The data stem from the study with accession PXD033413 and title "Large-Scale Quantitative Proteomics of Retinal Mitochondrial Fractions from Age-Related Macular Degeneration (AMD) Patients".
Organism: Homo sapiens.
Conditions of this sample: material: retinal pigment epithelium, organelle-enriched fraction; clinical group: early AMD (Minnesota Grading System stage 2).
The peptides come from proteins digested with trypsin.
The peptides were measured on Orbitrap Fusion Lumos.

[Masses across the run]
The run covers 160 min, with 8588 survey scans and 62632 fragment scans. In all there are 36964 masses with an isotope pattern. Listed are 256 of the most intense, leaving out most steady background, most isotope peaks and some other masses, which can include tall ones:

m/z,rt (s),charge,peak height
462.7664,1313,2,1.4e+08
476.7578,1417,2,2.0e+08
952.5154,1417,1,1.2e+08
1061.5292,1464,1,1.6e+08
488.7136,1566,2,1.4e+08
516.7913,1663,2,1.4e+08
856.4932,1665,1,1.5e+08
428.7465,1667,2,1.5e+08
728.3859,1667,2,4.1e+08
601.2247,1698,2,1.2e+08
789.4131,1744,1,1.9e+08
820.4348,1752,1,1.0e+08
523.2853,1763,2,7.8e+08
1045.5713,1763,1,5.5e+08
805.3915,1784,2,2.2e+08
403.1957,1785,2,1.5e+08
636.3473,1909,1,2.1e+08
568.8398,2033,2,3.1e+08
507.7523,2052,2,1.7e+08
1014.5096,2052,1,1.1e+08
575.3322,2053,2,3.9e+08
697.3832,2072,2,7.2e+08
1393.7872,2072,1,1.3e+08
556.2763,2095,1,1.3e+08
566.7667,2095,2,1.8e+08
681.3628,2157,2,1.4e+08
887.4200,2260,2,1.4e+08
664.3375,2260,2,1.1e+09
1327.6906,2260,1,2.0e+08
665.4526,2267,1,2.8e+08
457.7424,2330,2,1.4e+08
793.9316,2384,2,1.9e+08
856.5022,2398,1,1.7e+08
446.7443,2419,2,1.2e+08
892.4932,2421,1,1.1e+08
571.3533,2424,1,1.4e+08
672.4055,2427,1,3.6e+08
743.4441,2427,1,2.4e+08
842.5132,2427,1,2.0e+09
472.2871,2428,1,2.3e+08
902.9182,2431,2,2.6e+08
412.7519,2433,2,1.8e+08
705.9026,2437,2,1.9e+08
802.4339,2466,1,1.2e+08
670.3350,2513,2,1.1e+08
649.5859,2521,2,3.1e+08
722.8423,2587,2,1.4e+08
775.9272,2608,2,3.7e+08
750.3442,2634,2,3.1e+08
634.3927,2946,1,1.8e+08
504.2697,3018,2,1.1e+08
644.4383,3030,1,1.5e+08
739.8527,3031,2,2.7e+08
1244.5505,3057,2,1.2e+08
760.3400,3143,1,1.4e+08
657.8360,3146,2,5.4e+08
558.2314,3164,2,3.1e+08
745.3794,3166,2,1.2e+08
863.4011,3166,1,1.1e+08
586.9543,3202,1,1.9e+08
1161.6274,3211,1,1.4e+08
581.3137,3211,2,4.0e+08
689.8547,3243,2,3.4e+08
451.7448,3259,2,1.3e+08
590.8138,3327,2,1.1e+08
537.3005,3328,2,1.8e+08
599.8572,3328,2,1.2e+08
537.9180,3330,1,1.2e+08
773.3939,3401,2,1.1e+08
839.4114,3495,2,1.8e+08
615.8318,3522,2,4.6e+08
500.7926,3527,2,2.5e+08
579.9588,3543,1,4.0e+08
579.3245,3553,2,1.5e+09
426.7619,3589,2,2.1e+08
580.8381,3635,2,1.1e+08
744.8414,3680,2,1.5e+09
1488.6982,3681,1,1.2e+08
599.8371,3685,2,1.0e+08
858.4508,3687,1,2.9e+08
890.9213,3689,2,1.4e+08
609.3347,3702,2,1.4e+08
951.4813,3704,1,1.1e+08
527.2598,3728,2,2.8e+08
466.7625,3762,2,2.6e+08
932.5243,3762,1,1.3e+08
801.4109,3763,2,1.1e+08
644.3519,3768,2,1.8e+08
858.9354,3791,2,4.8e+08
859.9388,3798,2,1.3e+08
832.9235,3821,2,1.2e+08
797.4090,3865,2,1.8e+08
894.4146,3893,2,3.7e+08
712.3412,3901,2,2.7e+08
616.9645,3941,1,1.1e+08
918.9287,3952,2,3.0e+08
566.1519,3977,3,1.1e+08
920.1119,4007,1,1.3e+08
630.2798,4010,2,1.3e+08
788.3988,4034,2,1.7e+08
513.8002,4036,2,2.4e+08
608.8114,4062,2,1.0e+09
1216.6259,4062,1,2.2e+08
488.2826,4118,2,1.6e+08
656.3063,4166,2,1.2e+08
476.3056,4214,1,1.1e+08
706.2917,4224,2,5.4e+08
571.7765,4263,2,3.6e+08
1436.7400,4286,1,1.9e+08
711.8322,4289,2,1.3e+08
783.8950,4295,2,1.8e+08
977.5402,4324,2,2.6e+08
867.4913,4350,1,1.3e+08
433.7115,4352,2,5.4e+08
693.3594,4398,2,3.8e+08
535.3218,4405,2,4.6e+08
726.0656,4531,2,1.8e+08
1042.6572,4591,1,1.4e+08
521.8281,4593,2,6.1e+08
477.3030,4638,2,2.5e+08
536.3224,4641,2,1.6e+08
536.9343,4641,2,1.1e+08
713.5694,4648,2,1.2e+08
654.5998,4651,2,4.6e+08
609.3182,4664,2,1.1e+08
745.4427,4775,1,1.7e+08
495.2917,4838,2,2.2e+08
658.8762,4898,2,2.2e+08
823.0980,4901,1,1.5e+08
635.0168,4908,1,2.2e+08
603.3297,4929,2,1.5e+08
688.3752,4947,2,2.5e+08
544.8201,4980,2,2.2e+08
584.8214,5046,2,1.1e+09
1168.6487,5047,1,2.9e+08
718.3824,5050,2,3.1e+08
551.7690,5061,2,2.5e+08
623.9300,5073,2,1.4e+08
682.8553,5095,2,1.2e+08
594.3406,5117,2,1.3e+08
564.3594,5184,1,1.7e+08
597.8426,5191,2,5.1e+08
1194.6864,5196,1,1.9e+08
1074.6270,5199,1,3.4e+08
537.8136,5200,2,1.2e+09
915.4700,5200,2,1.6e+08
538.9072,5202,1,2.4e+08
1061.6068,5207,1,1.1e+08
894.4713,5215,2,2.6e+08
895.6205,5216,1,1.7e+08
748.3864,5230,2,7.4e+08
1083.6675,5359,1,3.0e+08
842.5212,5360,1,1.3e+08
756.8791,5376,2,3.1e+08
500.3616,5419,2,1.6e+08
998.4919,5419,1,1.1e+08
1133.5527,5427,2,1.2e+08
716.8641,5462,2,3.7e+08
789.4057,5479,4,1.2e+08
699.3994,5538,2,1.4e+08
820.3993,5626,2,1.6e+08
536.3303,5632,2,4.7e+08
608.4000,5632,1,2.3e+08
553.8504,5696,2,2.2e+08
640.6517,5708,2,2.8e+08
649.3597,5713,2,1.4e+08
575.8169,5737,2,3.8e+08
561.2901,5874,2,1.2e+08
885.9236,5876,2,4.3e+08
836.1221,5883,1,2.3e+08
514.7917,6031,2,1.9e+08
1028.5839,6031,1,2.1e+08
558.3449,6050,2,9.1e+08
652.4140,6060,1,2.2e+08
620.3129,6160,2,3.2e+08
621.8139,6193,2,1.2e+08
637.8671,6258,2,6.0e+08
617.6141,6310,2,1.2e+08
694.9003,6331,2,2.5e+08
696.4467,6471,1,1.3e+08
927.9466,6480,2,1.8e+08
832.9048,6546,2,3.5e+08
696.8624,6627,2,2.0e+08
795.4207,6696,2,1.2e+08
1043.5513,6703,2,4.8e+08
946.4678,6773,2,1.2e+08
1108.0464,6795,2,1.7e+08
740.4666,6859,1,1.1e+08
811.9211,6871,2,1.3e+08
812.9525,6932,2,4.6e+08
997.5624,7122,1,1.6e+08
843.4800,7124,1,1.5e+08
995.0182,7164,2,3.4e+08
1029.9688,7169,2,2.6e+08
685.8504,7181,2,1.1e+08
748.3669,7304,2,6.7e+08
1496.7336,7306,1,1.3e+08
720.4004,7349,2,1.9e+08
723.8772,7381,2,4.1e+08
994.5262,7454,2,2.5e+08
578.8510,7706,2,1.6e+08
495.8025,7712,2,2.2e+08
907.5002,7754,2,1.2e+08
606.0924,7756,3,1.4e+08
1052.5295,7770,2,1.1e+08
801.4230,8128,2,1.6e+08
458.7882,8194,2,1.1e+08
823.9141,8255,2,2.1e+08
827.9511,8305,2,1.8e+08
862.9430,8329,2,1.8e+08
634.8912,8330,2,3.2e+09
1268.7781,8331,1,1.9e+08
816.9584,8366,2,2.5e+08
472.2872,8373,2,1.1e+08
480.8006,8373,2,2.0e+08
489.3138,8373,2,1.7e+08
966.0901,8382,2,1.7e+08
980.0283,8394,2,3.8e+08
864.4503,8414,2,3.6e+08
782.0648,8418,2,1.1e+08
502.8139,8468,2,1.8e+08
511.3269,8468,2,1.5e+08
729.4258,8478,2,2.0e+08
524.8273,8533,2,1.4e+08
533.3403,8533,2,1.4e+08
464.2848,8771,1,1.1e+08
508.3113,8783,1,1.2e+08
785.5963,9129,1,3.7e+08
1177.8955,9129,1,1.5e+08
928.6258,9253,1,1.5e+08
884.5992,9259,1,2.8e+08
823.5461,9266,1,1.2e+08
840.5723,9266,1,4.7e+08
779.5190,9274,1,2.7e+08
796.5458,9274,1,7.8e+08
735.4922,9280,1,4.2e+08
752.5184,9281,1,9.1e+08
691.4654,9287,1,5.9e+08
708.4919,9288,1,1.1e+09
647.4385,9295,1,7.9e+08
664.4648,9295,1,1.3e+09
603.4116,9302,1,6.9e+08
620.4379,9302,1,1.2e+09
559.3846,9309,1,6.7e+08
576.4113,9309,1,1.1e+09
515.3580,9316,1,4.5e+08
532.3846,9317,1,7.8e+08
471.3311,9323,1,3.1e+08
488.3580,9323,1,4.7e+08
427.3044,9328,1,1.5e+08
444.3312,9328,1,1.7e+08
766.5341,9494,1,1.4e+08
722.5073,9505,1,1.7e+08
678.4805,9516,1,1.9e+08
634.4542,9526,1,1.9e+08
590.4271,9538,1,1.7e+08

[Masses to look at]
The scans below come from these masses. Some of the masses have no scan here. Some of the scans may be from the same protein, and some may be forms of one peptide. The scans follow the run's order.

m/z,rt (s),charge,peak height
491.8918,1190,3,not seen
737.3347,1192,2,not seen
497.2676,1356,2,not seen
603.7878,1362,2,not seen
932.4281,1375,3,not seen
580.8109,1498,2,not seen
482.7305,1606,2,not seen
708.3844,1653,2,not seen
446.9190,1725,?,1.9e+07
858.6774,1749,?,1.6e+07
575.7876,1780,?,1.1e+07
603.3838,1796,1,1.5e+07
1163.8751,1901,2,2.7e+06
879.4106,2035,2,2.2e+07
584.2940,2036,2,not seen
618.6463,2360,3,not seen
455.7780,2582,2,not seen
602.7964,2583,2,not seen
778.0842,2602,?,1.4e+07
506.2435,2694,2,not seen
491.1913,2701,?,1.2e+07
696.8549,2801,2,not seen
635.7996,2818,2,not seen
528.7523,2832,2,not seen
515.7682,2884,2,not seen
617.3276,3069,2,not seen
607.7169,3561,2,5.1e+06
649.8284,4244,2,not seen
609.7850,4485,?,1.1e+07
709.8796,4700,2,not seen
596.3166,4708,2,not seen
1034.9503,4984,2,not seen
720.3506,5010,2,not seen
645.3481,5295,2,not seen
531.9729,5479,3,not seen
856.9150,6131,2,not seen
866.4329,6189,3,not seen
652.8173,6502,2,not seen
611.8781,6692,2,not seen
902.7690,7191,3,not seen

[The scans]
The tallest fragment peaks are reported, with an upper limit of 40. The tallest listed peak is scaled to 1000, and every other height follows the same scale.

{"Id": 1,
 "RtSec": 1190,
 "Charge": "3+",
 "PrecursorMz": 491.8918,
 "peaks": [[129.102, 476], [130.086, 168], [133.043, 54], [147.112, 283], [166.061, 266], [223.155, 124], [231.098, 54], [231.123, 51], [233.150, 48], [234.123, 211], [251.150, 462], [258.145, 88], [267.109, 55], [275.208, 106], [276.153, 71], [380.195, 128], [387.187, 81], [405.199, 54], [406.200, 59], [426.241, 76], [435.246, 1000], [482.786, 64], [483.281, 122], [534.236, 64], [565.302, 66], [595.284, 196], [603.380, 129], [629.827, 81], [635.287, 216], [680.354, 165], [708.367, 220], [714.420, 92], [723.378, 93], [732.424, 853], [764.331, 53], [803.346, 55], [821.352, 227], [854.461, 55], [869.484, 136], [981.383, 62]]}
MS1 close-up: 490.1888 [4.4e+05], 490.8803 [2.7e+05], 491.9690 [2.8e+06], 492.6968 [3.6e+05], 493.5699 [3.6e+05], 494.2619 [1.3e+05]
Top candidate: KHNLC[Carbamidomethyl]GETEEEK [99%]
Protein: Glutathione S-transferase Mu 1 (GSTM1, P09488) (or a close relative)
Ions assigned: 129.102: y1-H2O; 130.086: y1-NH3; 133.043: Imm-C(cam); 147.112: y1; 258.145: y2-H2O; 276.153: y2; 387.187: y3-H2O; 405.199: y3; 534.236: y4; 635.287: y5; 764.331: y6; 803.346: y7-H2O; 821.352: y7; 981.383: y8
Probably mixed in: IHETNLKK, 2+, precursor 491.79. Ions: 251.150: b2; 275.208: y2; 380.195: b3; 595.284: b5; 603.380: y5; 708.367: b6; 732.424: y6; 869.484: y7

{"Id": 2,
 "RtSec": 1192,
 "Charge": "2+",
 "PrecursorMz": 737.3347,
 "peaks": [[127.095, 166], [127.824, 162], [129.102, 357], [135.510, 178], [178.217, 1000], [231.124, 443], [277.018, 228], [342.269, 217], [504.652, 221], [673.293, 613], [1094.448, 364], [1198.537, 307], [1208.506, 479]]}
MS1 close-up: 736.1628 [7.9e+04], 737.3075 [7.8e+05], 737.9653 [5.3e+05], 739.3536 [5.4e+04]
Top candidate: KHNLC[Carbamidomethyl]GETEEEK [90%]
Protein: Glutathione S-transferase Mu 1 (GSTM1, P09488) (or a close relative)
Ions assigned: 129.102: y1-H2O; 673.293: y11(2+); 1094.448: y9; 1198.537: b10; 1208.506: y10

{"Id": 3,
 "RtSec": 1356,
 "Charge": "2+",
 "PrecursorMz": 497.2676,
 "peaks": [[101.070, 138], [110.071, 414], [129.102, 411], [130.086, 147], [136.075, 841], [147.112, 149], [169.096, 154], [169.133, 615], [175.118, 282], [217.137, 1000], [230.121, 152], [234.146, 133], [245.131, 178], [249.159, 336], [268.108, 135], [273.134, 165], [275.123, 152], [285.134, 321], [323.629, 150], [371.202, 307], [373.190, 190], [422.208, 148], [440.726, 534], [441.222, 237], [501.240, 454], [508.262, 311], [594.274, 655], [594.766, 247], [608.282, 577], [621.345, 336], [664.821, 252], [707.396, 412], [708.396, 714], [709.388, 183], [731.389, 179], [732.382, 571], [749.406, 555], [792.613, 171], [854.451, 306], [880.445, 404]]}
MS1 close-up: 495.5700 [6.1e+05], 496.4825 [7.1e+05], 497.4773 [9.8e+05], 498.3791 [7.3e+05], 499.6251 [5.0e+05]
Top candidate: IMQLHHSK [99%]
Protein: Superoxide dismutase [Mn], mitochondrial (SOD2, P04179)
Ions assigned: 101.070: Imm-Q; 110.071: Imm-H; 129.102: y1-H2O; 130.086: y1-NH3; 147.112: y1; 217.137: a2; 234.146: y2; 245.131: b2; 371.202: y3; 373.190: b3; 440.726: y7(2+); 508.262: y4; 621.345: y5; 731.389: y6-H2O; 732.382: y6-NH3; 749.406: y6; 880.445: y7

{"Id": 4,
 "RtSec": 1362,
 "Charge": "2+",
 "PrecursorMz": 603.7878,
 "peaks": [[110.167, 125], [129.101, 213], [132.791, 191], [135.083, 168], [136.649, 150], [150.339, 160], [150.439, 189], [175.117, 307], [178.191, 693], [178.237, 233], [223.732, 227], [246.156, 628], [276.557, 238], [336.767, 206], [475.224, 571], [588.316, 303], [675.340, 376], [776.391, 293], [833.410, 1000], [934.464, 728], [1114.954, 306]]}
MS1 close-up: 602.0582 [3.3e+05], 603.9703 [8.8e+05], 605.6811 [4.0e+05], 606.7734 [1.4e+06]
Top candidate: GSQTGTSIGGDAR [99%]
Protein: Synemin (SYNM, O15061)
Ions assigned: 175.117: y1; 246.156: y2; 475.224: y5; 588.316: y6; 675.340: y7; 776.391: y8; 833.410: y9; 934.464: y10

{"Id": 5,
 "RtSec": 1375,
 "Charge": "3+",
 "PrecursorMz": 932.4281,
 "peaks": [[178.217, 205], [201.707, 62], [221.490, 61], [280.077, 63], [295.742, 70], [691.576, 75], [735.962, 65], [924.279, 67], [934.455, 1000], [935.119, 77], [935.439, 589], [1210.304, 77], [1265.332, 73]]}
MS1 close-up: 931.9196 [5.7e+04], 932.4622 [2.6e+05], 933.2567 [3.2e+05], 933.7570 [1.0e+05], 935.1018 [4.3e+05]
Top candidate: SASAPAAEGEGTPTQPASEKEPEM[Oxidation]PGPR [60%]
Protein: Protein DEK (DEK, P35659), if the peptide is right
Ions assigned: 934.455: b20(2+)

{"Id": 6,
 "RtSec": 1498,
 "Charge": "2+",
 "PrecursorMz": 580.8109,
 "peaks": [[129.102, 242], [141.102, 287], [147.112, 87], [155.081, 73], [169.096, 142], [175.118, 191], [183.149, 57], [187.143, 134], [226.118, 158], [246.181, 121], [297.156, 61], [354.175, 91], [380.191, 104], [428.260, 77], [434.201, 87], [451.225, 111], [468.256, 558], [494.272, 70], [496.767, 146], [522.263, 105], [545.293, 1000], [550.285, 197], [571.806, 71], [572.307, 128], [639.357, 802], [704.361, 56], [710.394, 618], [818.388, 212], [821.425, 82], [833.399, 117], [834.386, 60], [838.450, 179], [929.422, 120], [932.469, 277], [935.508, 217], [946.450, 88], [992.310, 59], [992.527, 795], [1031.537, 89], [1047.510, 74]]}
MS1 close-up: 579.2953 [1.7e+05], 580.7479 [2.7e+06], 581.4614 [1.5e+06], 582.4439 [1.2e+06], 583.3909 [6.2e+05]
Top candidate: APGPQAGPGPGVR [99%]
Protein: Wolframin (WFS1, O76024)
Ions assigned: 141.102: a2; 155.081: PG internal; 169.096: b2; 175.118: y1; 226.118: b3; 297.156: PQA internal; 354.175: GPQA internal; 380.191: PGPQ internal; 428.260: y4; 434.201: b5-NH3; 451.225: b5; 468.256: y10(2+); 494.272: a6; 496.767: y11(2+); 522.263: b6; 545.293: y12(2+); 571.806: parent-H2O(2+); 639.357: y7; 710.394: y8; 821.425: y9-NH3; 838.450: y9; 935.508: y10; 992.527: y11

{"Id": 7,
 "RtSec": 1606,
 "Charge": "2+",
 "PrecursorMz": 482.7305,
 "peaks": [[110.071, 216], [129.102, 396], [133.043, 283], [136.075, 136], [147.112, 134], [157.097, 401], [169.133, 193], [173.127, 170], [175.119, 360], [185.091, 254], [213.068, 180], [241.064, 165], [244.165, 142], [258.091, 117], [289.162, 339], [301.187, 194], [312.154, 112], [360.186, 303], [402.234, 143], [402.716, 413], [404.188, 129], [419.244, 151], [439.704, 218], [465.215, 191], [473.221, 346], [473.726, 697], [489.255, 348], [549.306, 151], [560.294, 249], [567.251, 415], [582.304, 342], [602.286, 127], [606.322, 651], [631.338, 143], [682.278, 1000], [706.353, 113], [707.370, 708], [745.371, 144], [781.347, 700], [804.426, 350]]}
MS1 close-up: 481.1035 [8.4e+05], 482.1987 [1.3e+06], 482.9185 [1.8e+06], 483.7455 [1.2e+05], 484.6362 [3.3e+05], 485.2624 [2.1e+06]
Top candidate: C[Carbamidomethyl]PTGFTGPK [99%]
Protein: Prolow-density lipoprotein receptor-related protein 1 (LRP1, Q07954)
Ions assigned: 129.102: y1-H2O; 133.043: a1; 147.112: y1; 244.165: y2; 258.091: b2; 301.187: y3; 402.234: y4; 402.716: y8(2+); 473.726: parent-H2O(2+); 549.306: y5; 606.322: y6; 707.370: y7; 804.426: y8

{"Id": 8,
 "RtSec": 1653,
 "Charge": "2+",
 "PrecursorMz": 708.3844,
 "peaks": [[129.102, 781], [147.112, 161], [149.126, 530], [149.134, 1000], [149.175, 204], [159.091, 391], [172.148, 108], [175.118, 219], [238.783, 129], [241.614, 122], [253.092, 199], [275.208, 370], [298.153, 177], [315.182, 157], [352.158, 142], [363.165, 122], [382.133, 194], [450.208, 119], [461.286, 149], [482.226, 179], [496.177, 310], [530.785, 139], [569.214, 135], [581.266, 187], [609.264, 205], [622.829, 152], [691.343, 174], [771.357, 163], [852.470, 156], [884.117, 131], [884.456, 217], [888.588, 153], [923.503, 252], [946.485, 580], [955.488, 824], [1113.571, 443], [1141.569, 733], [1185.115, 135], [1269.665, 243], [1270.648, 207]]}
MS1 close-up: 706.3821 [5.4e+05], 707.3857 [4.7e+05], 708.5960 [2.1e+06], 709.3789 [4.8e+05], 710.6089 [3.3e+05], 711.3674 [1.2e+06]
Top candidate: IQERDELAWKK [99%]
Protein: Alpha-2-macroglobulin receptor-associated protein (LRPAP1, P30533)
Ions assigned: 129.102: y1-H2O; 147.112: y1; 159.091: Imm-W; 275.208: y2; 461.286: y3; 771.357: b6; 884.456: b7; 955.488: b8; 1113.571: a9; 1141.569: b9; 1269.665: b10

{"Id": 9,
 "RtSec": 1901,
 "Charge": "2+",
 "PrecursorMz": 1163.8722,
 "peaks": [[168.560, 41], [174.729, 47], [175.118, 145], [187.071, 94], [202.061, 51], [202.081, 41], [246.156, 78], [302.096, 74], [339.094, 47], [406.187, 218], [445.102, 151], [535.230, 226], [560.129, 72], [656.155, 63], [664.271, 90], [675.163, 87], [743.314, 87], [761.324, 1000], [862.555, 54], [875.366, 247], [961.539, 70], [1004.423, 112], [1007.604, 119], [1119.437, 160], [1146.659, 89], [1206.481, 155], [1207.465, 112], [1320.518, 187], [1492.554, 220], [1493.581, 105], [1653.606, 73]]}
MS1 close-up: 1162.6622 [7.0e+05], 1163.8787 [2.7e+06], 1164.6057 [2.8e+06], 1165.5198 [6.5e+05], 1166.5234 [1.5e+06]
Top candidate: C[Pyro-carbamidomethyl]DGEDDC[Carbamidomethyl]GDNSDENPEEC[Carbamidomethyl]AR [70%]
Protein: Prolow-density lipoprotein receptor-related protein 1 (LRP1, Q07954), if the peptide is right
Ions assigned: 175.118: y1; 187.071: GE internal; 202.081: NS internal; 246.156: y2; 302.096: DGE internal; 406.187: y3; 445.102: b4; 535.230: y4; 560.129: b5; 664.271: y5; 675.163: b6; 743.314: y6-H2O; 761.324: y6; 875.366: y7; 1119.437: y9; 1206.481: y10; 1320.518: y11; 1492.554: y13

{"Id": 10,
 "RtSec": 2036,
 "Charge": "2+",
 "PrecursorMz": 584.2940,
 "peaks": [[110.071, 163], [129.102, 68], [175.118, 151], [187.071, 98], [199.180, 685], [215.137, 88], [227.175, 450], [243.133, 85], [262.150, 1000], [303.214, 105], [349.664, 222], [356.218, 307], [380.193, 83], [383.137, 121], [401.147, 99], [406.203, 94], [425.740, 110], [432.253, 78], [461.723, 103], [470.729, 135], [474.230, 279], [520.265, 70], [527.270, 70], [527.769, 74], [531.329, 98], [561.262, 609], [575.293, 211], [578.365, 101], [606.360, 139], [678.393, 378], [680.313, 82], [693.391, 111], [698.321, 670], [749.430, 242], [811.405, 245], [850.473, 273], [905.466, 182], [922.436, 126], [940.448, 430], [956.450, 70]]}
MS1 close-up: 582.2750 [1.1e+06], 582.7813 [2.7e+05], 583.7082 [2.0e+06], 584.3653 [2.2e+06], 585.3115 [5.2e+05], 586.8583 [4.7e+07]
Top candidate: EGMTAFVEKR [99%]
Protein: Enoyl-CoA hydratase, mitochondrial (ECHS1, P30084)
Ions assigned: 175.118: y1; 187.071: b2; 303.214: y2; 401.147: b4-H2O; 425.740: y7(2+); 432.253: y3; 531.329: y4; 575.293: parent-H2O(2+); 678.393: y5; 749.430: y6; 850.473: y7
Probably mixed in: LIELHSPDSR, 2+, precursor 583.81. Ions: 227.175: b2; 262.150: y2; 356.218: b3; 474.230: y4; 561.262: y5; 606.360: b5; 693.391: b6; 698.321: y6; 811.405: y7; 905.466: b8; 940.448: y8

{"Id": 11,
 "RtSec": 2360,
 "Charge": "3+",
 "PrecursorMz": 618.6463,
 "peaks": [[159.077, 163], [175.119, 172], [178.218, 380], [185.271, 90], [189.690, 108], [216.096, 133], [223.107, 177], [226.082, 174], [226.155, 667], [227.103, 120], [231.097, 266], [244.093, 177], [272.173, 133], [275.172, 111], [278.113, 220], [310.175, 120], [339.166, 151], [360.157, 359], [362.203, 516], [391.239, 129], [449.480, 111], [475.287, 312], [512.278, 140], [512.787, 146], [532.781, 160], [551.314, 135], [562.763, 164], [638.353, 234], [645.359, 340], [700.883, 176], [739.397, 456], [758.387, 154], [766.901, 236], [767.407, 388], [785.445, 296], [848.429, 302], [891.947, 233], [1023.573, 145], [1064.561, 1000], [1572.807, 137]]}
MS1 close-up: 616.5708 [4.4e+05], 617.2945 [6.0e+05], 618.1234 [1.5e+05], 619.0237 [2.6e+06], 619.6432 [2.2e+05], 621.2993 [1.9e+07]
Top candidate: ASYNEPKPEVTYISQK [99%]
Protein: Testis-expressed protein 2 (TEX2, Q8IWB9)
Ions assigned: 159.077: b2; 216.096: SQ internal; 226.082: NE-H2O internal; 226.155: PK internal; 227.103: EP internal; 244.093: NE internal; 275.172: y2; 278.113: YN internal; 362.203: y3; 475.287: y4; 532.781: y9(2+); 638.353: y5; 645.359: y11(2+); 739.397: y6; 758.387: y13-NH3(2+); 766.901: y13(2+); 767.407: y13(2+) isotope; 848.429: y14(2+); 891.947: y15(2+); 1064.561: y9

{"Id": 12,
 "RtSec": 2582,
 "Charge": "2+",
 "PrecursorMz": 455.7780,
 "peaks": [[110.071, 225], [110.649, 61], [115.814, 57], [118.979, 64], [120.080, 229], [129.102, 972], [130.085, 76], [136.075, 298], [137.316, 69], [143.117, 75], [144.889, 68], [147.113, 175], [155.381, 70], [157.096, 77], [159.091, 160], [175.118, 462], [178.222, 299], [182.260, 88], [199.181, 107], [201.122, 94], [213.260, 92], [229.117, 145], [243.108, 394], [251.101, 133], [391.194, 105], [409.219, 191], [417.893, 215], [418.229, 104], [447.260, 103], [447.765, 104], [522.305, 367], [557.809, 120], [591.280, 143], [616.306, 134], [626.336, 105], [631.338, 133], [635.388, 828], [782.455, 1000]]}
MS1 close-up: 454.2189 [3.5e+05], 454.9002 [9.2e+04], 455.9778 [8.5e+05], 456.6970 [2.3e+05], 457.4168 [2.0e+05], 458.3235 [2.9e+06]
Top candidate: KFLLYAR [99%]
Protein: Prolow-density lipoprotein receptor-related protein 1 (LRP1, Q07954) (or a close relative)
Ions assigned: 120.080: Imm-F; 136.075: Imm-Y; 175.118: y1; 409.219: y3; 447.260: parent-NH3(2+); 447.765: parent-NH3(2+) isotope; 522.305: y4; 635.388: y5; 782.455: y6

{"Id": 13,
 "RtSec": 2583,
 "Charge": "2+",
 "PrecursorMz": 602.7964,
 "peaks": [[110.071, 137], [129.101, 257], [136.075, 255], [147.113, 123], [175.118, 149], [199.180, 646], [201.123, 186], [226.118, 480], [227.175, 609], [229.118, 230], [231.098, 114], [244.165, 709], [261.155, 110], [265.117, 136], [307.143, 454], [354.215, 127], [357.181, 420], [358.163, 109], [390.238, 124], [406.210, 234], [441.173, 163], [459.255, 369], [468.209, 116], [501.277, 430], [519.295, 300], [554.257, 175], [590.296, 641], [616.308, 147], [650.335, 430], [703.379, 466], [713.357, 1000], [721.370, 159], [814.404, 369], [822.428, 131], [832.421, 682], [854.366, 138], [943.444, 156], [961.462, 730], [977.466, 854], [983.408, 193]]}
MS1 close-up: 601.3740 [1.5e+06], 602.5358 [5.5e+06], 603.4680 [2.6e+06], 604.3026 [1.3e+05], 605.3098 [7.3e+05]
Top candidate: GSVEEIMSQPK [99%]
Protein: Testis-expressed protein 2 (TEX2, Q8IWB9)
Ions assigned: 129.101: y1-H2O; 147.113: y1; 226.118: b3-H2O; 244.165: y2; 354.215: y3-H2O; 358.163: VEE internal; 459.255: y4; 590.296: y5; 703.379: y6; 814.404: y7-H2O; 832.421: y7; 961.462: y8
Probably mixed in: SSEHINEGETAMLVC[Carbamidomethyl]K, 3+, precursor 602.28. Ions: 307.143: y2; 406.210: y3; 441.173: b4; 519.295: y4; 554.257: b5; 650.335: y5; 721.370: y6; 854.366: b8; 983.408: b9

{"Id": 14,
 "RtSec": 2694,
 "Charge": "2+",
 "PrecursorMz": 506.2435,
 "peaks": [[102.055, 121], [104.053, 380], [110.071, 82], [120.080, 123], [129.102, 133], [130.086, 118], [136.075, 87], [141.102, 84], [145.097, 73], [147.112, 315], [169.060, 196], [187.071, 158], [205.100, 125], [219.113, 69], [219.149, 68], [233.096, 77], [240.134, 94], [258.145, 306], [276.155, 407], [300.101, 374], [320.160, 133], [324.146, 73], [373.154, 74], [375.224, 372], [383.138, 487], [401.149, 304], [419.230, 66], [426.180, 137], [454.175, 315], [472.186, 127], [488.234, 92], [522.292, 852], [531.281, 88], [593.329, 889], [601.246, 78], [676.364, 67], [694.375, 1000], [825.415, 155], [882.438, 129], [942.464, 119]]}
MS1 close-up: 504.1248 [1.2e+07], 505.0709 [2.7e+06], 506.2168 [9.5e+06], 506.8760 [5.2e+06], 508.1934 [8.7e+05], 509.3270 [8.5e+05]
Relative to scan 10, this peptide measures about 156.10 Da lighter. Shared peaks include scan 10's b2. Moved by the same mass: scan 10's y2 to 147.112 (y1 here), y3 to 276.155 (y2 here), y4 to 375.224 (y3 here), y5 to 522.292 (y4 here), y6 to 593.329 (y5 here).
Top candidate: EGMTAFVEK [99%]
Protein: Enoyl-CoA hydratase, mitochondrial (ECHS1, P30084)
Ions assigned: 102.055: a1; 104.053: Imm-M; 120.080: Imm-F; 129.102: y1-H2O; 130.086: y1-NH3; 147.112: y1; 169.060: b2-H2O; 187.071: b2; 205.100: MT-CO internal; 219.113: AF internal; 233.096: MT internal; 258.145: y2-H2O; 276.155: y2; 300.101: b3-H2O; 320.160: TAF internal; 375.224: y3; 401.149: b4-H2O; 419.230: TAFV internal; 472.186: b5-H2O; 522.292: y4; 593.329: y5; 676.364: y6-H2O; 694.375: y6; 825.415: y7; 882.438: y8

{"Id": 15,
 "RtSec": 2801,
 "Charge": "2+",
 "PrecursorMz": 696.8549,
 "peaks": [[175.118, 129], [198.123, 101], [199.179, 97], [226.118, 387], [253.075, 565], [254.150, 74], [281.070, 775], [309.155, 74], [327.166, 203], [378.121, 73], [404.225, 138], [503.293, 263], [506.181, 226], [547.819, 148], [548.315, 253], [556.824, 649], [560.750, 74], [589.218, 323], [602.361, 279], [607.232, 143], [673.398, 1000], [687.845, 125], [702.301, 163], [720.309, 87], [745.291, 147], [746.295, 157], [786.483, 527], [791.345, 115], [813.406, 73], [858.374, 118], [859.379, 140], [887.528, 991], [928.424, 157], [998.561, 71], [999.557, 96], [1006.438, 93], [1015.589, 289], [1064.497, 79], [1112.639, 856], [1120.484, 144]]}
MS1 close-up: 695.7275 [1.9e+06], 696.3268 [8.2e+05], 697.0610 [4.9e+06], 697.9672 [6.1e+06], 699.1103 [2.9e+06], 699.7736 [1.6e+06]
Top candidate: C[Pyro-carbamidomethyl]HPQTIAVVQTR [75%]
Protein: Glycine dehydrogenase (decarboxylating), mitochondrial (GLDC, P23378), if the peptide is right
Ions assigned: 175.118: y1; 198.123: PQ-CO internal; 226.118: PQ internal; 253.075: a2; 281.070: b2; 309.155: PQT-H2O internal; 327.166: PQT internal; 378.121: b3; 404.225: y3; 503.293: y4; 506.181: b4; 547.819: y10-H2O(2+); 548.315: y10-NH3(2+); 556.824: y10(2+); 589.218: b5-H2O; 602.361: y5; 607.232: b5; 673.398: y6; 687.845: parent-H2O(2+); 702.301: b6-H2O; 720.309: b6; 786.483: y7; 791.345: b7; 887.528: y8; 998.561: y9-NH3; 1015.589: y9; 1112.639: y10

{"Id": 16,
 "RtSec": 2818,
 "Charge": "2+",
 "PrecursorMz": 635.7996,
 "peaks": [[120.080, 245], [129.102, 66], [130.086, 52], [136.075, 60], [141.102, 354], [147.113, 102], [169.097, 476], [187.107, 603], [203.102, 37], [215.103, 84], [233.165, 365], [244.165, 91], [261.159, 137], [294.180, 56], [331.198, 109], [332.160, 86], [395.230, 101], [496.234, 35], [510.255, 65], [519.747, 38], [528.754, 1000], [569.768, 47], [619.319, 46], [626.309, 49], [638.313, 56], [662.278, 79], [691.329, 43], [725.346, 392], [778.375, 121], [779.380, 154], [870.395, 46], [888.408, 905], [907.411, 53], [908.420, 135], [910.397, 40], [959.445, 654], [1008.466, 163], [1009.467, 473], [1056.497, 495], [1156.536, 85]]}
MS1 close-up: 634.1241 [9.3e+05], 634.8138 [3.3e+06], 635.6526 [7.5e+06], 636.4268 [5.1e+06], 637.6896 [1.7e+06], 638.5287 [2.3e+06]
Top candidate: DVPAYSQDTFK [99%]
Protein: Dolichyl-diphosphooligosaccharide--protein glycosyltransferase subunit 1 (RPN1, P04843)
Ions assigned: 120.080: Imm-F; 129.102: y1-H2O; 130.086: y1-NH3; 136.075: Imm-Y; 141.102: PA-CO internal; 147.113: y1; 169.097: PA internal; 187.107: a2; 215.103: b2; 294.180: y2; 332.160: PAY internal; 395.230: y3; 510.255: y4; 519.747: y9-H2O(2+); 528.754: y9(2+); 569.768: y10-NH3(2+); 638.313: y5; 662.278: PAYSQD internal; 725.346: y6; 870.395: y7-H2O; 888.408: y7; 959.445: y8; 1056.497: y9

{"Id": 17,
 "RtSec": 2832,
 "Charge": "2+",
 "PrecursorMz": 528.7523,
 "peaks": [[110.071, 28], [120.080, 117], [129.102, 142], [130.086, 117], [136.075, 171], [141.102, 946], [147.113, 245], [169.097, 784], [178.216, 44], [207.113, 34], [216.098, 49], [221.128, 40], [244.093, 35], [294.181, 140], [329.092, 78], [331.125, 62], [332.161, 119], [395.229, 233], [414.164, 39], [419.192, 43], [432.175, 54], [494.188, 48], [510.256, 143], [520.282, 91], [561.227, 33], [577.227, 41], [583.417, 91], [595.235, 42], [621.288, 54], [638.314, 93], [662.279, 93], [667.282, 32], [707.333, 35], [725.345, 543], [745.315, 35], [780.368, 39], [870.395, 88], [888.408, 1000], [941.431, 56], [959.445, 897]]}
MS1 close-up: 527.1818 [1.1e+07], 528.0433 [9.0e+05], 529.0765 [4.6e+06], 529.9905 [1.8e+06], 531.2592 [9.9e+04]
Relative to scan 16, this peptide measures about 214.09 Da lighter. Recurring here: scan 16's y1, y2, y3, y4, y5, y6, y7 and y8.
Top candidate: PAYSQDTFK [99%]
Protein: Dolichyl-diphosphooligosaccharide--protein glycosyltransferase subunit 1 (RPN1, P04843)
Ions assigned: 120.080: Imm-F; 129.102: y1-H2O; 130.086: y1-NH3; 136.075: Imm-Y; 141.102: a2; 147.113: y1; 169.097: b2; 216.098: SQ internal; 244.093: QD internal; 294.181: y2; 331.125: SQD internal; 332.161: b3; 395.229: y3; 419.192: b4; 432.175: SQDT internal; 494.188: YSQD internal; 510.256: y4; 621.288: y5-NH3; 638.314: y5; 662.279: b6; 707.333: y6-H2O; 725.345: y6; 745.315: b7-H2O; 870.395: y7-H2O; 888.408: y7; 941.431: y8-H2O; 959.445: y8

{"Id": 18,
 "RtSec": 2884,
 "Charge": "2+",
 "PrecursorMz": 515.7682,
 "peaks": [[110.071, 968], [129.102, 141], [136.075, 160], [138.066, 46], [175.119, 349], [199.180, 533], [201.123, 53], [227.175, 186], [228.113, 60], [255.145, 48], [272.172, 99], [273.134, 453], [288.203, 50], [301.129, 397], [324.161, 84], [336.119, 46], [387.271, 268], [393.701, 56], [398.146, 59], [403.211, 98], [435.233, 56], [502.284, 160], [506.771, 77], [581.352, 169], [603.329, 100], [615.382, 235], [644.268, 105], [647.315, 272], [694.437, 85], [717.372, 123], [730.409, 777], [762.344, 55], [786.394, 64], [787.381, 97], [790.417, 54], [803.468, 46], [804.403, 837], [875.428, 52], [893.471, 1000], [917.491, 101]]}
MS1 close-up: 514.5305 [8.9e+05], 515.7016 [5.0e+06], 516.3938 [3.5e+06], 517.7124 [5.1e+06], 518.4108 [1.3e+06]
Top candidate: HYDLDLVR [99%]
Protein: N-acylethanolamine-hydrolyzing acid amidase (NAAA, Q02083)
Ions assigned: 110.071: Imm-H; 136.075: Imm-Y; 175.119: y1; 273.134: a2; 301.129: b2; 387.271: y3; 398.146: b3-H2O; 615.382: y5; 644.268: b5; 730.409: y6; 893.471: y7
Probably mixed in: LLSNTVMPR, 2+, precursor 515.79. Ions: 227.175: b2; 272.172: y2; 403.211: y3; 502.284: y4; 603.329: y5; 717.372: y6; 804.403: y7; 917.491: y8

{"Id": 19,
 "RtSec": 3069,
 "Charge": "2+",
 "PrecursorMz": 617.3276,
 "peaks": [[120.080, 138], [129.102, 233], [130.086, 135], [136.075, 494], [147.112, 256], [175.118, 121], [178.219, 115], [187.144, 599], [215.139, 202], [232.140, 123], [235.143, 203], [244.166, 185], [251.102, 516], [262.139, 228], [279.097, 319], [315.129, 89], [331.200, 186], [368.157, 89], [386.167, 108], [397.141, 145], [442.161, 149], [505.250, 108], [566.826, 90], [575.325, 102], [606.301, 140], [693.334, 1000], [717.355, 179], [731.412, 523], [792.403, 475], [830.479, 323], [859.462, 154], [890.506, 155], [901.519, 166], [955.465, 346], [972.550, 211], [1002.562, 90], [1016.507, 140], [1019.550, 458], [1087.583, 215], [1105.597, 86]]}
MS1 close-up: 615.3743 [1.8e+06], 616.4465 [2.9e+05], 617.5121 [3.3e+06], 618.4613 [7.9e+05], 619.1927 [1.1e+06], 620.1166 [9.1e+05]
Top candidate: SGSTAVGVMISPK [99%]
Protein: Protein phosphatase 1B (PPM1B, O75688)
Ions assigned: 129.102: y1-H2O; 130.086: y1-NH3; 147.112: y1; 244.166: y2; 315.129: b4-H2O; 331.200: y3; 386.167: b5-H2O; 575.325: y5; 731.412: y7; 830.479: y8; 901.519: y9; 1002.562: y10

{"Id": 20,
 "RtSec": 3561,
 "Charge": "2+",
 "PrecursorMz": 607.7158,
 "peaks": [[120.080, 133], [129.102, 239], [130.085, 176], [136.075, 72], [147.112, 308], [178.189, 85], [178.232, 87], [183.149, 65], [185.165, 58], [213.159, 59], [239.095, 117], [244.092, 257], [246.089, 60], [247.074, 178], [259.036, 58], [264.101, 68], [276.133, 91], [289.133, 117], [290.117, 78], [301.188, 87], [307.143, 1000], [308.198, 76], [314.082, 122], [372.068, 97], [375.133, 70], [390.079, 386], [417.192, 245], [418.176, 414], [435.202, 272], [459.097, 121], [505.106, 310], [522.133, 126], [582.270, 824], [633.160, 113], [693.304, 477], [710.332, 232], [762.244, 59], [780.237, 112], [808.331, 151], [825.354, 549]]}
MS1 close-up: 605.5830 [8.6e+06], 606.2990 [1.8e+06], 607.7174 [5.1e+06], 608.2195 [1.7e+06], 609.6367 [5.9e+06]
Top candidate: C[Pyro-carbamidomethyl]DMDQFQC[Carbamidomethyl]K [75%]
Protein: Prolow-density lipoprotein receptor-related protein 1 (LRP1, Q07954), if the peptide is right
Ions assigned: 120.080: Imm-F; 129.102: y1-H2O; 130.085: y1-NH3; 147.112: y1; 244.092: DQ internal; 247.074: DM internal; 259.036: b2; 276.133: QF internal; 289.133: y2-H2O; 290.117: y2-NH3; 307.143: y2; 372.068: b3-H2O; 375.133: MDQ internal; 390.079: b3; 417.192: y3-H2O; 418.176: y3-NH3; 435.202: y3; 505.106: b4; 582.270: y4; 633.160: b5; 693.304: y5-NH3; 710.332: y5; 780.237: b6; 808.331: y6-NH3; 825.354: y6

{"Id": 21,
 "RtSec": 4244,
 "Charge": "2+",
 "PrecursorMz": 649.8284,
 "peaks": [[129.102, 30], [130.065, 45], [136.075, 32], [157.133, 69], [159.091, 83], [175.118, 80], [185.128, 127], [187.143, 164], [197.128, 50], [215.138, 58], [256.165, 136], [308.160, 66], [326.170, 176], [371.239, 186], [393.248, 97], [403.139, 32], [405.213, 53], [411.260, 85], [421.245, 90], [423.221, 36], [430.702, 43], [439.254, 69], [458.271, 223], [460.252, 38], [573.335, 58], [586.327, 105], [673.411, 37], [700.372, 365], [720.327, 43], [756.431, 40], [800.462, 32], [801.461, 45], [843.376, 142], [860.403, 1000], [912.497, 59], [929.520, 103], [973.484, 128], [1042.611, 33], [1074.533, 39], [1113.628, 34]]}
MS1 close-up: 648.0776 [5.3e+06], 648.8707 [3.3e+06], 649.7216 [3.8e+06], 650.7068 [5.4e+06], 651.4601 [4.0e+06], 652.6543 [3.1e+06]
Top candidate: [Gln->pyro-Glu]-QITIC[Carbamidomethyl]NQSPVR [99%]
Protein: Cadherin-3 (CDH3, P22223)
Ions assigned: 175.118: y1; 187.143: IT-CO internal; 197.128: a2; 215.138: IT internal; 308.160: b3-H2O; 326.170: b3; 371.239: y3; 403.139: C[Carbamidomethyl]NQ internal; 411.260: a4; 421.245: b4-H2O; 430.702: y7(2+); 439.254: b4; 458.271: y4; 586.327: y5; 700.372: y6; 843.376: y7-NH3; 860.403: y7; 973.484: y8; 1074.533: y9
Probably mixed in: LAAIQQVLNAQK, 2+, precursor 648.88. Ions: 185.128: b2; 256.165: b3; 460.252: y4; 573.335: y5; 800.462: y7

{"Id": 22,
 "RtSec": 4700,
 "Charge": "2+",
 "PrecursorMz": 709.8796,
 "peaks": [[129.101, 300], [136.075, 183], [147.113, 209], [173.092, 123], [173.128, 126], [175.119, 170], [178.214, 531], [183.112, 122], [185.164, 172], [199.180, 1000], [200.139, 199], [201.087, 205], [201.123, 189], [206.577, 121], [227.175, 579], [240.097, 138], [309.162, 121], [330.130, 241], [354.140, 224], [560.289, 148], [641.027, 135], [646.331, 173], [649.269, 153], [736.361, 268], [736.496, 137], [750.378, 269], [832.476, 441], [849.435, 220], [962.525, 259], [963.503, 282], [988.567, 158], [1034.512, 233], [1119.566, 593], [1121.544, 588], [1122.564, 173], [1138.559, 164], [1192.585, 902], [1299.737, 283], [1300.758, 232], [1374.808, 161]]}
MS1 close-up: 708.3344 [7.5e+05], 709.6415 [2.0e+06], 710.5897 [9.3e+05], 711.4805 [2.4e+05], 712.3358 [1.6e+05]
Top candidate: LLASANLEEVTMK [99%]
Protein: Protein DEK (DEK, P35659)
Ions assigned: 129.101: y1-H2O; 147.113: y1; 199.180: a2; 227.175: b2; 736.361: y6; 849.435: y7; 1034.512: y9; 1121.544: y10; 1192.585: y11

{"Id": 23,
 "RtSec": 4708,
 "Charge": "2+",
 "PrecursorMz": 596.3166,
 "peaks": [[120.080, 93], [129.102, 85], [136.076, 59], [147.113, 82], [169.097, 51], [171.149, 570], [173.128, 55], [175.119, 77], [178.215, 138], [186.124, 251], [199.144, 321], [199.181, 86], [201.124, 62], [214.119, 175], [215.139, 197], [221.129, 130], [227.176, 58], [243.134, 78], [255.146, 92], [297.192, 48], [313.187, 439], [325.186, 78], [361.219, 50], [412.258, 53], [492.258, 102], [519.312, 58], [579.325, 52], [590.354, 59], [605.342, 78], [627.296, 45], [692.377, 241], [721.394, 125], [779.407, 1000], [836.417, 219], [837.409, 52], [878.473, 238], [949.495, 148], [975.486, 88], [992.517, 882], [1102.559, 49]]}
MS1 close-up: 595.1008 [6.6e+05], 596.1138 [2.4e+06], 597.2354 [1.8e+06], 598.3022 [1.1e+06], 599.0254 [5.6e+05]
Top candidate: EIIDMASTALK [90%]
Protein: A-kinase anchor protein 6 (AKAP6, Q13023)
Ions assigned: 129.102: y1-H2O; 147.113: y1; 215.139: a2; 243.134: b2; 519.312: y5; 590.354: y6; 721.394: y7; 836.417: y8; 949.495: y9
Probably mixed in: VVNVSSIMSVR, 2+, precursor 595.83. Ions: 175.119: y1; 199.144: b2; 313.187: b3; 361.219: y3; 412.258: b4; 492.258: y4; 605.342: y5; 692.377: y6; 779.407: y7; 878.473: y8; 992.517: y9

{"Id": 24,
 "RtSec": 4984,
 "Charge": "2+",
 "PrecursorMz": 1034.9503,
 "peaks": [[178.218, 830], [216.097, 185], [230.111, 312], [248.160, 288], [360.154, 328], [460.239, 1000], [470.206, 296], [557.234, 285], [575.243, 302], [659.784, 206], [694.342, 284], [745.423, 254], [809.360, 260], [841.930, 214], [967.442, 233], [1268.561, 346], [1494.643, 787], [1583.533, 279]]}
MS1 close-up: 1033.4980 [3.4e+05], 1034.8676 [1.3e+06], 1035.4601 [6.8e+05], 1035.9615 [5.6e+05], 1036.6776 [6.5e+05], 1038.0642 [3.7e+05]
Top candidate: [Gln->pyro-Glu]-QFTQSPETEASADSFPDTK [90%]
Protein: Synemin (SYNM, O15061)
Ions assigned: 216.097: QS internal; 230.111: TQ internal; 248.160: y2; 360.154: b3; 460.239: y4; 470.206: b4-H2O; 557.234: b5-H2O; 575.243: b5; 694.342: y6; 809.360: y7; 967.442: y9; 1268.561: y12; 1494.643: y14

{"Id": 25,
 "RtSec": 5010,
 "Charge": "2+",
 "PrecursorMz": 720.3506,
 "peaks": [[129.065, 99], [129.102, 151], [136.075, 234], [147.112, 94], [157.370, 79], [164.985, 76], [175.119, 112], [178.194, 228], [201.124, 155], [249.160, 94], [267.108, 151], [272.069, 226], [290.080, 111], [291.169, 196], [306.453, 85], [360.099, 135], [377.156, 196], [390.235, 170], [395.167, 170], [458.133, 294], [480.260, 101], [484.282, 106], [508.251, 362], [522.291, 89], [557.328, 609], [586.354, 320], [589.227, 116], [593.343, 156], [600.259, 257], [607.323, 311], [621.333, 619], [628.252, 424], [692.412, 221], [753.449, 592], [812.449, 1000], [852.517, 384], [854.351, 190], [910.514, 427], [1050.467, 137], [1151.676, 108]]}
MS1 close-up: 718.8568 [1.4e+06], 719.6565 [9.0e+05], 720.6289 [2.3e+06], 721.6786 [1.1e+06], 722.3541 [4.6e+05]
Top candidate: C[Pyro-carbamidomethyl]SFLHPEPVVGSK [40%]
Protein: Bombesin receptor-activated protein C6orf89 (C6orf89, Q6UWU4), if the peptide is right
Ions assigned: 129.102: y1-H2O; 147.112: y1; 291.169: y3; 360.099: b3-H2O; 390.235: y4; 522.291: PEPVV internal; 586.354: y6; 600.259: a5; 628.252: b5; 812.449: y8; 854.351: b7; 1050.467: b9

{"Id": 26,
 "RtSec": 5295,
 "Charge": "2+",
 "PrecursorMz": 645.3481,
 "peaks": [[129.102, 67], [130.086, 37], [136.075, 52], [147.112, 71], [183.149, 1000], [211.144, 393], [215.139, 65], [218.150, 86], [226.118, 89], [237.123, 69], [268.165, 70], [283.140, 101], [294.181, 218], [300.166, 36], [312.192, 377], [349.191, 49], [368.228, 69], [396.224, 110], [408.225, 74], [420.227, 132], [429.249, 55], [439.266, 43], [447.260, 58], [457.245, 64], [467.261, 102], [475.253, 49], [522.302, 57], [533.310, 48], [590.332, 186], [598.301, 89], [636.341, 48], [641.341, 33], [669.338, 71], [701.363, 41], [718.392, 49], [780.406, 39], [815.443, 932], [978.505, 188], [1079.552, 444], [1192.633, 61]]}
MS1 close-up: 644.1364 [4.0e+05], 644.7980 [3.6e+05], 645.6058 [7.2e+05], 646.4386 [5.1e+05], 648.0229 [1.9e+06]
Top candidate: PITYPQGLAMAK [99%]
Protein: Ras-related C3 botulinum toxin substrate 1 (RAC1, P63000)
Ions assigned: 129.102: y1-H2O; 130.086: y1-NH3; 136.075: Imm-Y; 147.112: y1; 183.149: a2; 211.144: b2; 215.139: IT internal; 218.150: y2; 226.118: PQ internal; 283.140: PQG internal; 294.181: b3-H2O; 312.192: b3; 349.191: y3; 396.224: PQGL internal; 408.225: y8(2+); 420.227: y4; 447.260: a4; 457.245: b4-H2O; 467.261: PQGLA internal; 475.253: b4; 533.310: y5; 590.332: y6; 598.301: PQGLAM internal; 636.341: parent-H2O(2+); 701.363: y7-NH3; 718.392: y7; 815.443: y8; 978.505: y9; 1079.552: y10; 1192.633: y11

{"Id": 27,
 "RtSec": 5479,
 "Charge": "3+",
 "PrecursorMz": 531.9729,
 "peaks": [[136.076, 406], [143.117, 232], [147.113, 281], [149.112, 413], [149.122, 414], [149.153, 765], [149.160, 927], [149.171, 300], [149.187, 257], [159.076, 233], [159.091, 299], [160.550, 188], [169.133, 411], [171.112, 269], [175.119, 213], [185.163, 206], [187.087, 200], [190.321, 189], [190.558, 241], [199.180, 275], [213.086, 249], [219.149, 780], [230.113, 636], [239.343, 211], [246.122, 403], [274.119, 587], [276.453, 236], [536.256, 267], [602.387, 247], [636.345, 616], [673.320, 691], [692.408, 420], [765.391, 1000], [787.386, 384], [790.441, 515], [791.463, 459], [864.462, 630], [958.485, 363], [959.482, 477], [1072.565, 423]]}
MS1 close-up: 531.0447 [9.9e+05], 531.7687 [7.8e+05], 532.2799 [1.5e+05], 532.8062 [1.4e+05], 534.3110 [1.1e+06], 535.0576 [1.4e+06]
Top candidate: unassigned

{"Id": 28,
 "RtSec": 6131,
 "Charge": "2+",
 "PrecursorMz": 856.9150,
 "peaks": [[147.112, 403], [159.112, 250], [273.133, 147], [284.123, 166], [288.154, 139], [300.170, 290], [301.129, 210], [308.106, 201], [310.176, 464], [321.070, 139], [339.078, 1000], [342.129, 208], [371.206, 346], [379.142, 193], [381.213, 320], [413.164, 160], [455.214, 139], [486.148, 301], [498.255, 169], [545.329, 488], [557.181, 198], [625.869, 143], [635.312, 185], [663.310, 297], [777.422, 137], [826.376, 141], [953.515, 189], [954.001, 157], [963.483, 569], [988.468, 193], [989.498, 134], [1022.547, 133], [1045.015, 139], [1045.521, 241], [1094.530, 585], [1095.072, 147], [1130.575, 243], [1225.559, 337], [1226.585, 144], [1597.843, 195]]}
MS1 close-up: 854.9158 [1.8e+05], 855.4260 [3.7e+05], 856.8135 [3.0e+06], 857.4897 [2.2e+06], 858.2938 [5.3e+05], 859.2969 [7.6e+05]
Top candidate: SVTSLMMGETMPSITK [90%]
Protein: Methylmalonate-semialdehyde/malonate-semialdehyde dehydrogenase [acylating], mitochondrial (ALDH6A1, Q02252)
Ions assigned: 147.112: y1; 159.112: a2; 288.154: b3; 545.329: y5; 777.422: y7; 963.483: y9; 1094.530: y10; 1225.559: y11

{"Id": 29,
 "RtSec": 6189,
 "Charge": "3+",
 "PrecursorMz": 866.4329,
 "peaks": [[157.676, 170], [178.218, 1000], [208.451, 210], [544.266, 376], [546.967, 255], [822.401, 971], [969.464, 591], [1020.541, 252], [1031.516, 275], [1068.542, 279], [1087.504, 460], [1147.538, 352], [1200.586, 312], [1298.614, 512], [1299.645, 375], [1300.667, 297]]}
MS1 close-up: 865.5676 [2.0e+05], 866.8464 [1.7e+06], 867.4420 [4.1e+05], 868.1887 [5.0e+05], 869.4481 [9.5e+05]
Top candidate: KLTAGEAC[Carbamidomethyl]AQGLVTEVFPDSTFQK [90%]
Protein: Enoyl-CoA delta isomerase 2 (ECI2, O75521)
Ions assigned: 544.266: b11(2+); 822.401: y7; 969.464: y8; 1068.542: y9; 1087.504: b11; 1200.586: b12; 1298.614: y11

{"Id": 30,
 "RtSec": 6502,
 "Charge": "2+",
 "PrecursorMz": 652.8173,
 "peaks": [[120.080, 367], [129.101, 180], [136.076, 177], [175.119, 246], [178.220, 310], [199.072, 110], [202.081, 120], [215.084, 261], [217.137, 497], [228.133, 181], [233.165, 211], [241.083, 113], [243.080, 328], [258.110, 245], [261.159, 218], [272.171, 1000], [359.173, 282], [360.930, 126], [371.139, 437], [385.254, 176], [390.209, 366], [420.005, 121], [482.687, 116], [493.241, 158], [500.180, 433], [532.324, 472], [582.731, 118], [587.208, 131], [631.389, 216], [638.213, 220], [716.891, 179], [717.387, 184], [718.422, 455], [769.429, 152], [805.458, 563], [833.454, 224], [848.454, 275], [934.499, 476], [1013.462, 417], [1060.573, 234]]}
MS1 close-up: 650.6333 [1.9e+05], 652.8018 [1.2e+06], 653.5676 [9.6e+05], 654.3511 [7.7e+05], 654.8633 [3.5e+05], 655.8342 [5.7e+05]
Top candidate: C[Pyro-carbamidomethyl]VQESSVFIPR [75%]
Protein: C-X-C motif chemokine 13 (CXCL13, O43927), if the peptide is right
Ions assigned: 120.080: Imm-F; 175.119: y1; 215.084: a2; 228.133: VQ internal; 233.165: FI-CO internal; 243.080: b2; 258.110: QE internal; 261.159: FI internal; 272.171: y2; 371.139: b3; 385.254: y3; 500.180: b4; 532.324: y4; 587.208: b5; 631.389: y5; 718.422: y6; 805.458: y7; 934.499: y8

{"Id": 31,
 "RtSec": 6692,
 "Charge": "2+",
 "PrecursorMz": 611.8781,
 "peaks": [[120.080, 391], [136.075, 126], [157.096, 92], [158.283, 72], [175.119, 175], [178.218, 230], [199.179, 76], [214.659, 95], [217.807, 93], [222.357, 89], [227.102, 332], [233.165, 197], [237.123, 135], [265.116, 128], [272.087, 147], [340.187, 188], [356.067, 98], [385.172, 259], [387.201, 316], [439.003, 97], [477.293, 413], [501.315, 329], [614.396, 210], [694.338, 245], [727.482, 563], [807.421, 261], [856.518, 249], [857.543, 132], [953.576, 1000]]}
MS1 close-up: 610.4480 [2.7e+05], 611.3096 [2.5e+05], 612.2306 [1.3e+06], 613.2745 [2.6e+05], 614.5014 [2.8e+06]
Top candidate: VGIPELIVQVR [99%]
Protein: Anoctamin-8 (ANO8, Q9HCE9)
Ions assigned: 157.096: b2; 175.119: y1; 227.102: PE internal; 340.187: IPE internal; 477.293: y8(2+); 501.315: y4; 614.396: y5; 727.482: y6; 856.518: y7; 953.576: y8

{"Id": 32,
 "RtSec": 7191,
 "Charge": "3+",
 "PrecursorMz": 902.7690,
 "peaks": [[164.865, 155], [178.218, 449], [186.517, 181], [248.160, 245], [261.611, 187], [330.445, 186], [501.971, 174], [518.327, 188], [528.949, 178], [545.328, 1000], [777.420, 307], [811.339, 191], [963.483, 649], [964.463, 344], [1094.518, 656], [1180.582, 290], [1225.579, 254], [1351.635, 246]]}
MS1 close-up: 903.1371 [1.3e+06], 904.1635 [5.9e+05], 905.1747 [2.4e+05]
Against scan 28, the neutral mass is about 993.47 Da heavier. The peaks in common include that scan's y5, y7, y9, y10 and y11.
Top candidate: GLQVVEHAC[Carbamidomethyl]SVTSLMMGETMPSITK [90%]
Protein: Methylmalonate-semialdehyde/malonate-semialdehyde dehydrogenase [acylating], mitochondrial (ALDH6A1, Q02252)
Ions assigned: 248.160: y2; 545.328: y5; 777.420: y7; 963.483: y9; 1094.518: y10; 1180.582: b11; 1225.579: y11; 1351.635: b13-NH3

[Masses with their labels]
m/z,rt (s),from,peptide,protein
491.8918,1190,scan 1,KHNLC[Carbamidomethyl]GETEEEK,GSTM1 (or a close relative)
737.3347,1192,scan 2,KHNLC[Carbamidomethyl]GETEEEK,GSTM1 (or a close relative)
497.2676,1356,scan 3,IMQLHHSK,SOD2
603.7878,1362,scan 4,GSQTGTSIGGDAR,SYNM
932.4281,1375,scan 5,SASAPAAEGEGTPTQPASEKEPEM[Oxidation]PGPR (uncertain),"DEK, if the peptide is right"
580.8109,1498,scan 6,APGPQAGPGPGVR,WFS1
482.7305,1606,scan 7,C[Carbamidomethyl]PTGFTGPK,LRP1
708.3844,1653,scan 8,IQERDELAWKK,LRPAP1
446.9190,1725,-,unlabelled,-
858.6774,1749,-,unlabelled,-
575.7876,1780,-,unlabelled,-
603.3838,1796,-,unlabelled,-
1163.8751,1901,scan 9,C[Pyro-carbamidomethyl]DGEDDC[Carbamidomethyl]GDNSDENPEEC[Carbamidomethyl]AR (uncertain),"LRP1, if the peptide is right"
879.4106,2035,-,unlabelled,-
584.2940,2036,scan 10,EGMTAFVEKR,ECHS1
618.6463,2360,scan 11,ASYNEPKPEVTYISQK,TEX2
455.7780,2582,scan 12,KFLLYAR,LRP1 (or a close relative)
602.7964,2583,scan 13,GSVEEIMSQPK,TEX2
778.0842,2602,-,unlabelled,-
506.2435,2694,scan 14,EGMTAFVEK,ECHS1
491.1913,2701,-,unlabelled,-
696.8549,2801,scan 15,C[Pyro-carbamidomethyl]HPQTIAVVQTR (uncertain),"GLDC, if the peptide is right"
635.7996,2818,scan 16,DVPAYSQDTFK,RPN1
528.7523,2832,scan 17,PAYSQDTFK,RPN1
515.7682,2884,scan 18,HYDLDLVR,NAAA
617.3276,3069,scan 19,SGSTAVGVMISPK,PPM1B
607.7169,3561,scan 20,C[Pyro-carbamidomethyl]DMDQFQC[Carbamidomethyl]K (uncertain),"LRP1, if the peptide is right"
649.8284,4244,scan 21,[Gln->pyro-Glu]-QITIC[Carbamidomethyl]NQSPVR,CDH3
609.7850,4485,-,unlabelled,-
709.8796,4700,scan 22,LLASANLEEVTMK,DEK
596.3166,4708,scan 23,EIIDMASTALK,AKAP6
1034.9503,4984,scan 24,[Gln->pyro-Glu]-QFTQSPETEASADSFPDTK,SYNM
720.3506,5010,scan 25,C[Pyro-carbamidomethyl]SFLHPEPVVGSK (only a guess),"C6orf89, if the peptide is right"
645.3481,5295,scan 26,PITYPQGLAMAK,RAC1
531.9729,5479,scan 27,unlabelled,-
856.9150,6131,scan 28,SVTSLMMGETMPSITK,ALDH6A1
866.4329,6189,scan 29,KLTAGEAC[Carbamidomethyl]AQGLVTEVFPDSTFQK,ECI2
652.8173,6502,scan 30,C[Pyro-carbamidomethyl]VQESSVFIPR (uncertain),"CXCL13, if the peptide is right"
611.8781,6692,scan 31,VGIPELIVQVR,ANO8
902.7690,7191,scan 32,GLQVVEHAC[Carbamidomethyl]SVTSLMMGETMPSITK,ALDH6A1

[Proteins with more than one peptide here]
- Scans 4 and 24: 2 peptides of Synemin (SYNM, O15061). These scans cover residues 383-395 and 649-667 of its 1565 residues.
- Scans 7 and 12: 2 peptides of Prolow-density lipoprotein receptor-related protein 1 (LRP1, Q07954). These scans cover residues 1583-1589 and 4258-4266 of its 4544 residues. 1 of the peptides could also come from a close relative. Scans 9 and 20 may belong here too.
- Scans 10 and 14: 2 peptides of Enoyl-CoA hydratase, mitochondrial (ECHS1, P30084). These scans cover residues 274-283 of its 290 residues.
- Scans 11 and 13: 2 peptides of Testis-expressed protein 2 (TEX2, Q8IWB9). These scans cover residues 592-607 and 750-760 of its 1127 residues.
- Scans 16 and 17: 2 peptides of Dolichyl-diphosphooligosaccharide--protein glycosyltransferase subunit 1 (RPN1, P04843). These scans cover residues 205-215 of its 607 residues.
- Scans 28 and 32: 2 peptides of Methylmalonate-semialdehyde/malonate-semialdehyde dehydrogenase [acylating], mitochondrial (ALDH6A1, Q02252). These scans cover residues 141-165 of its 535 residues.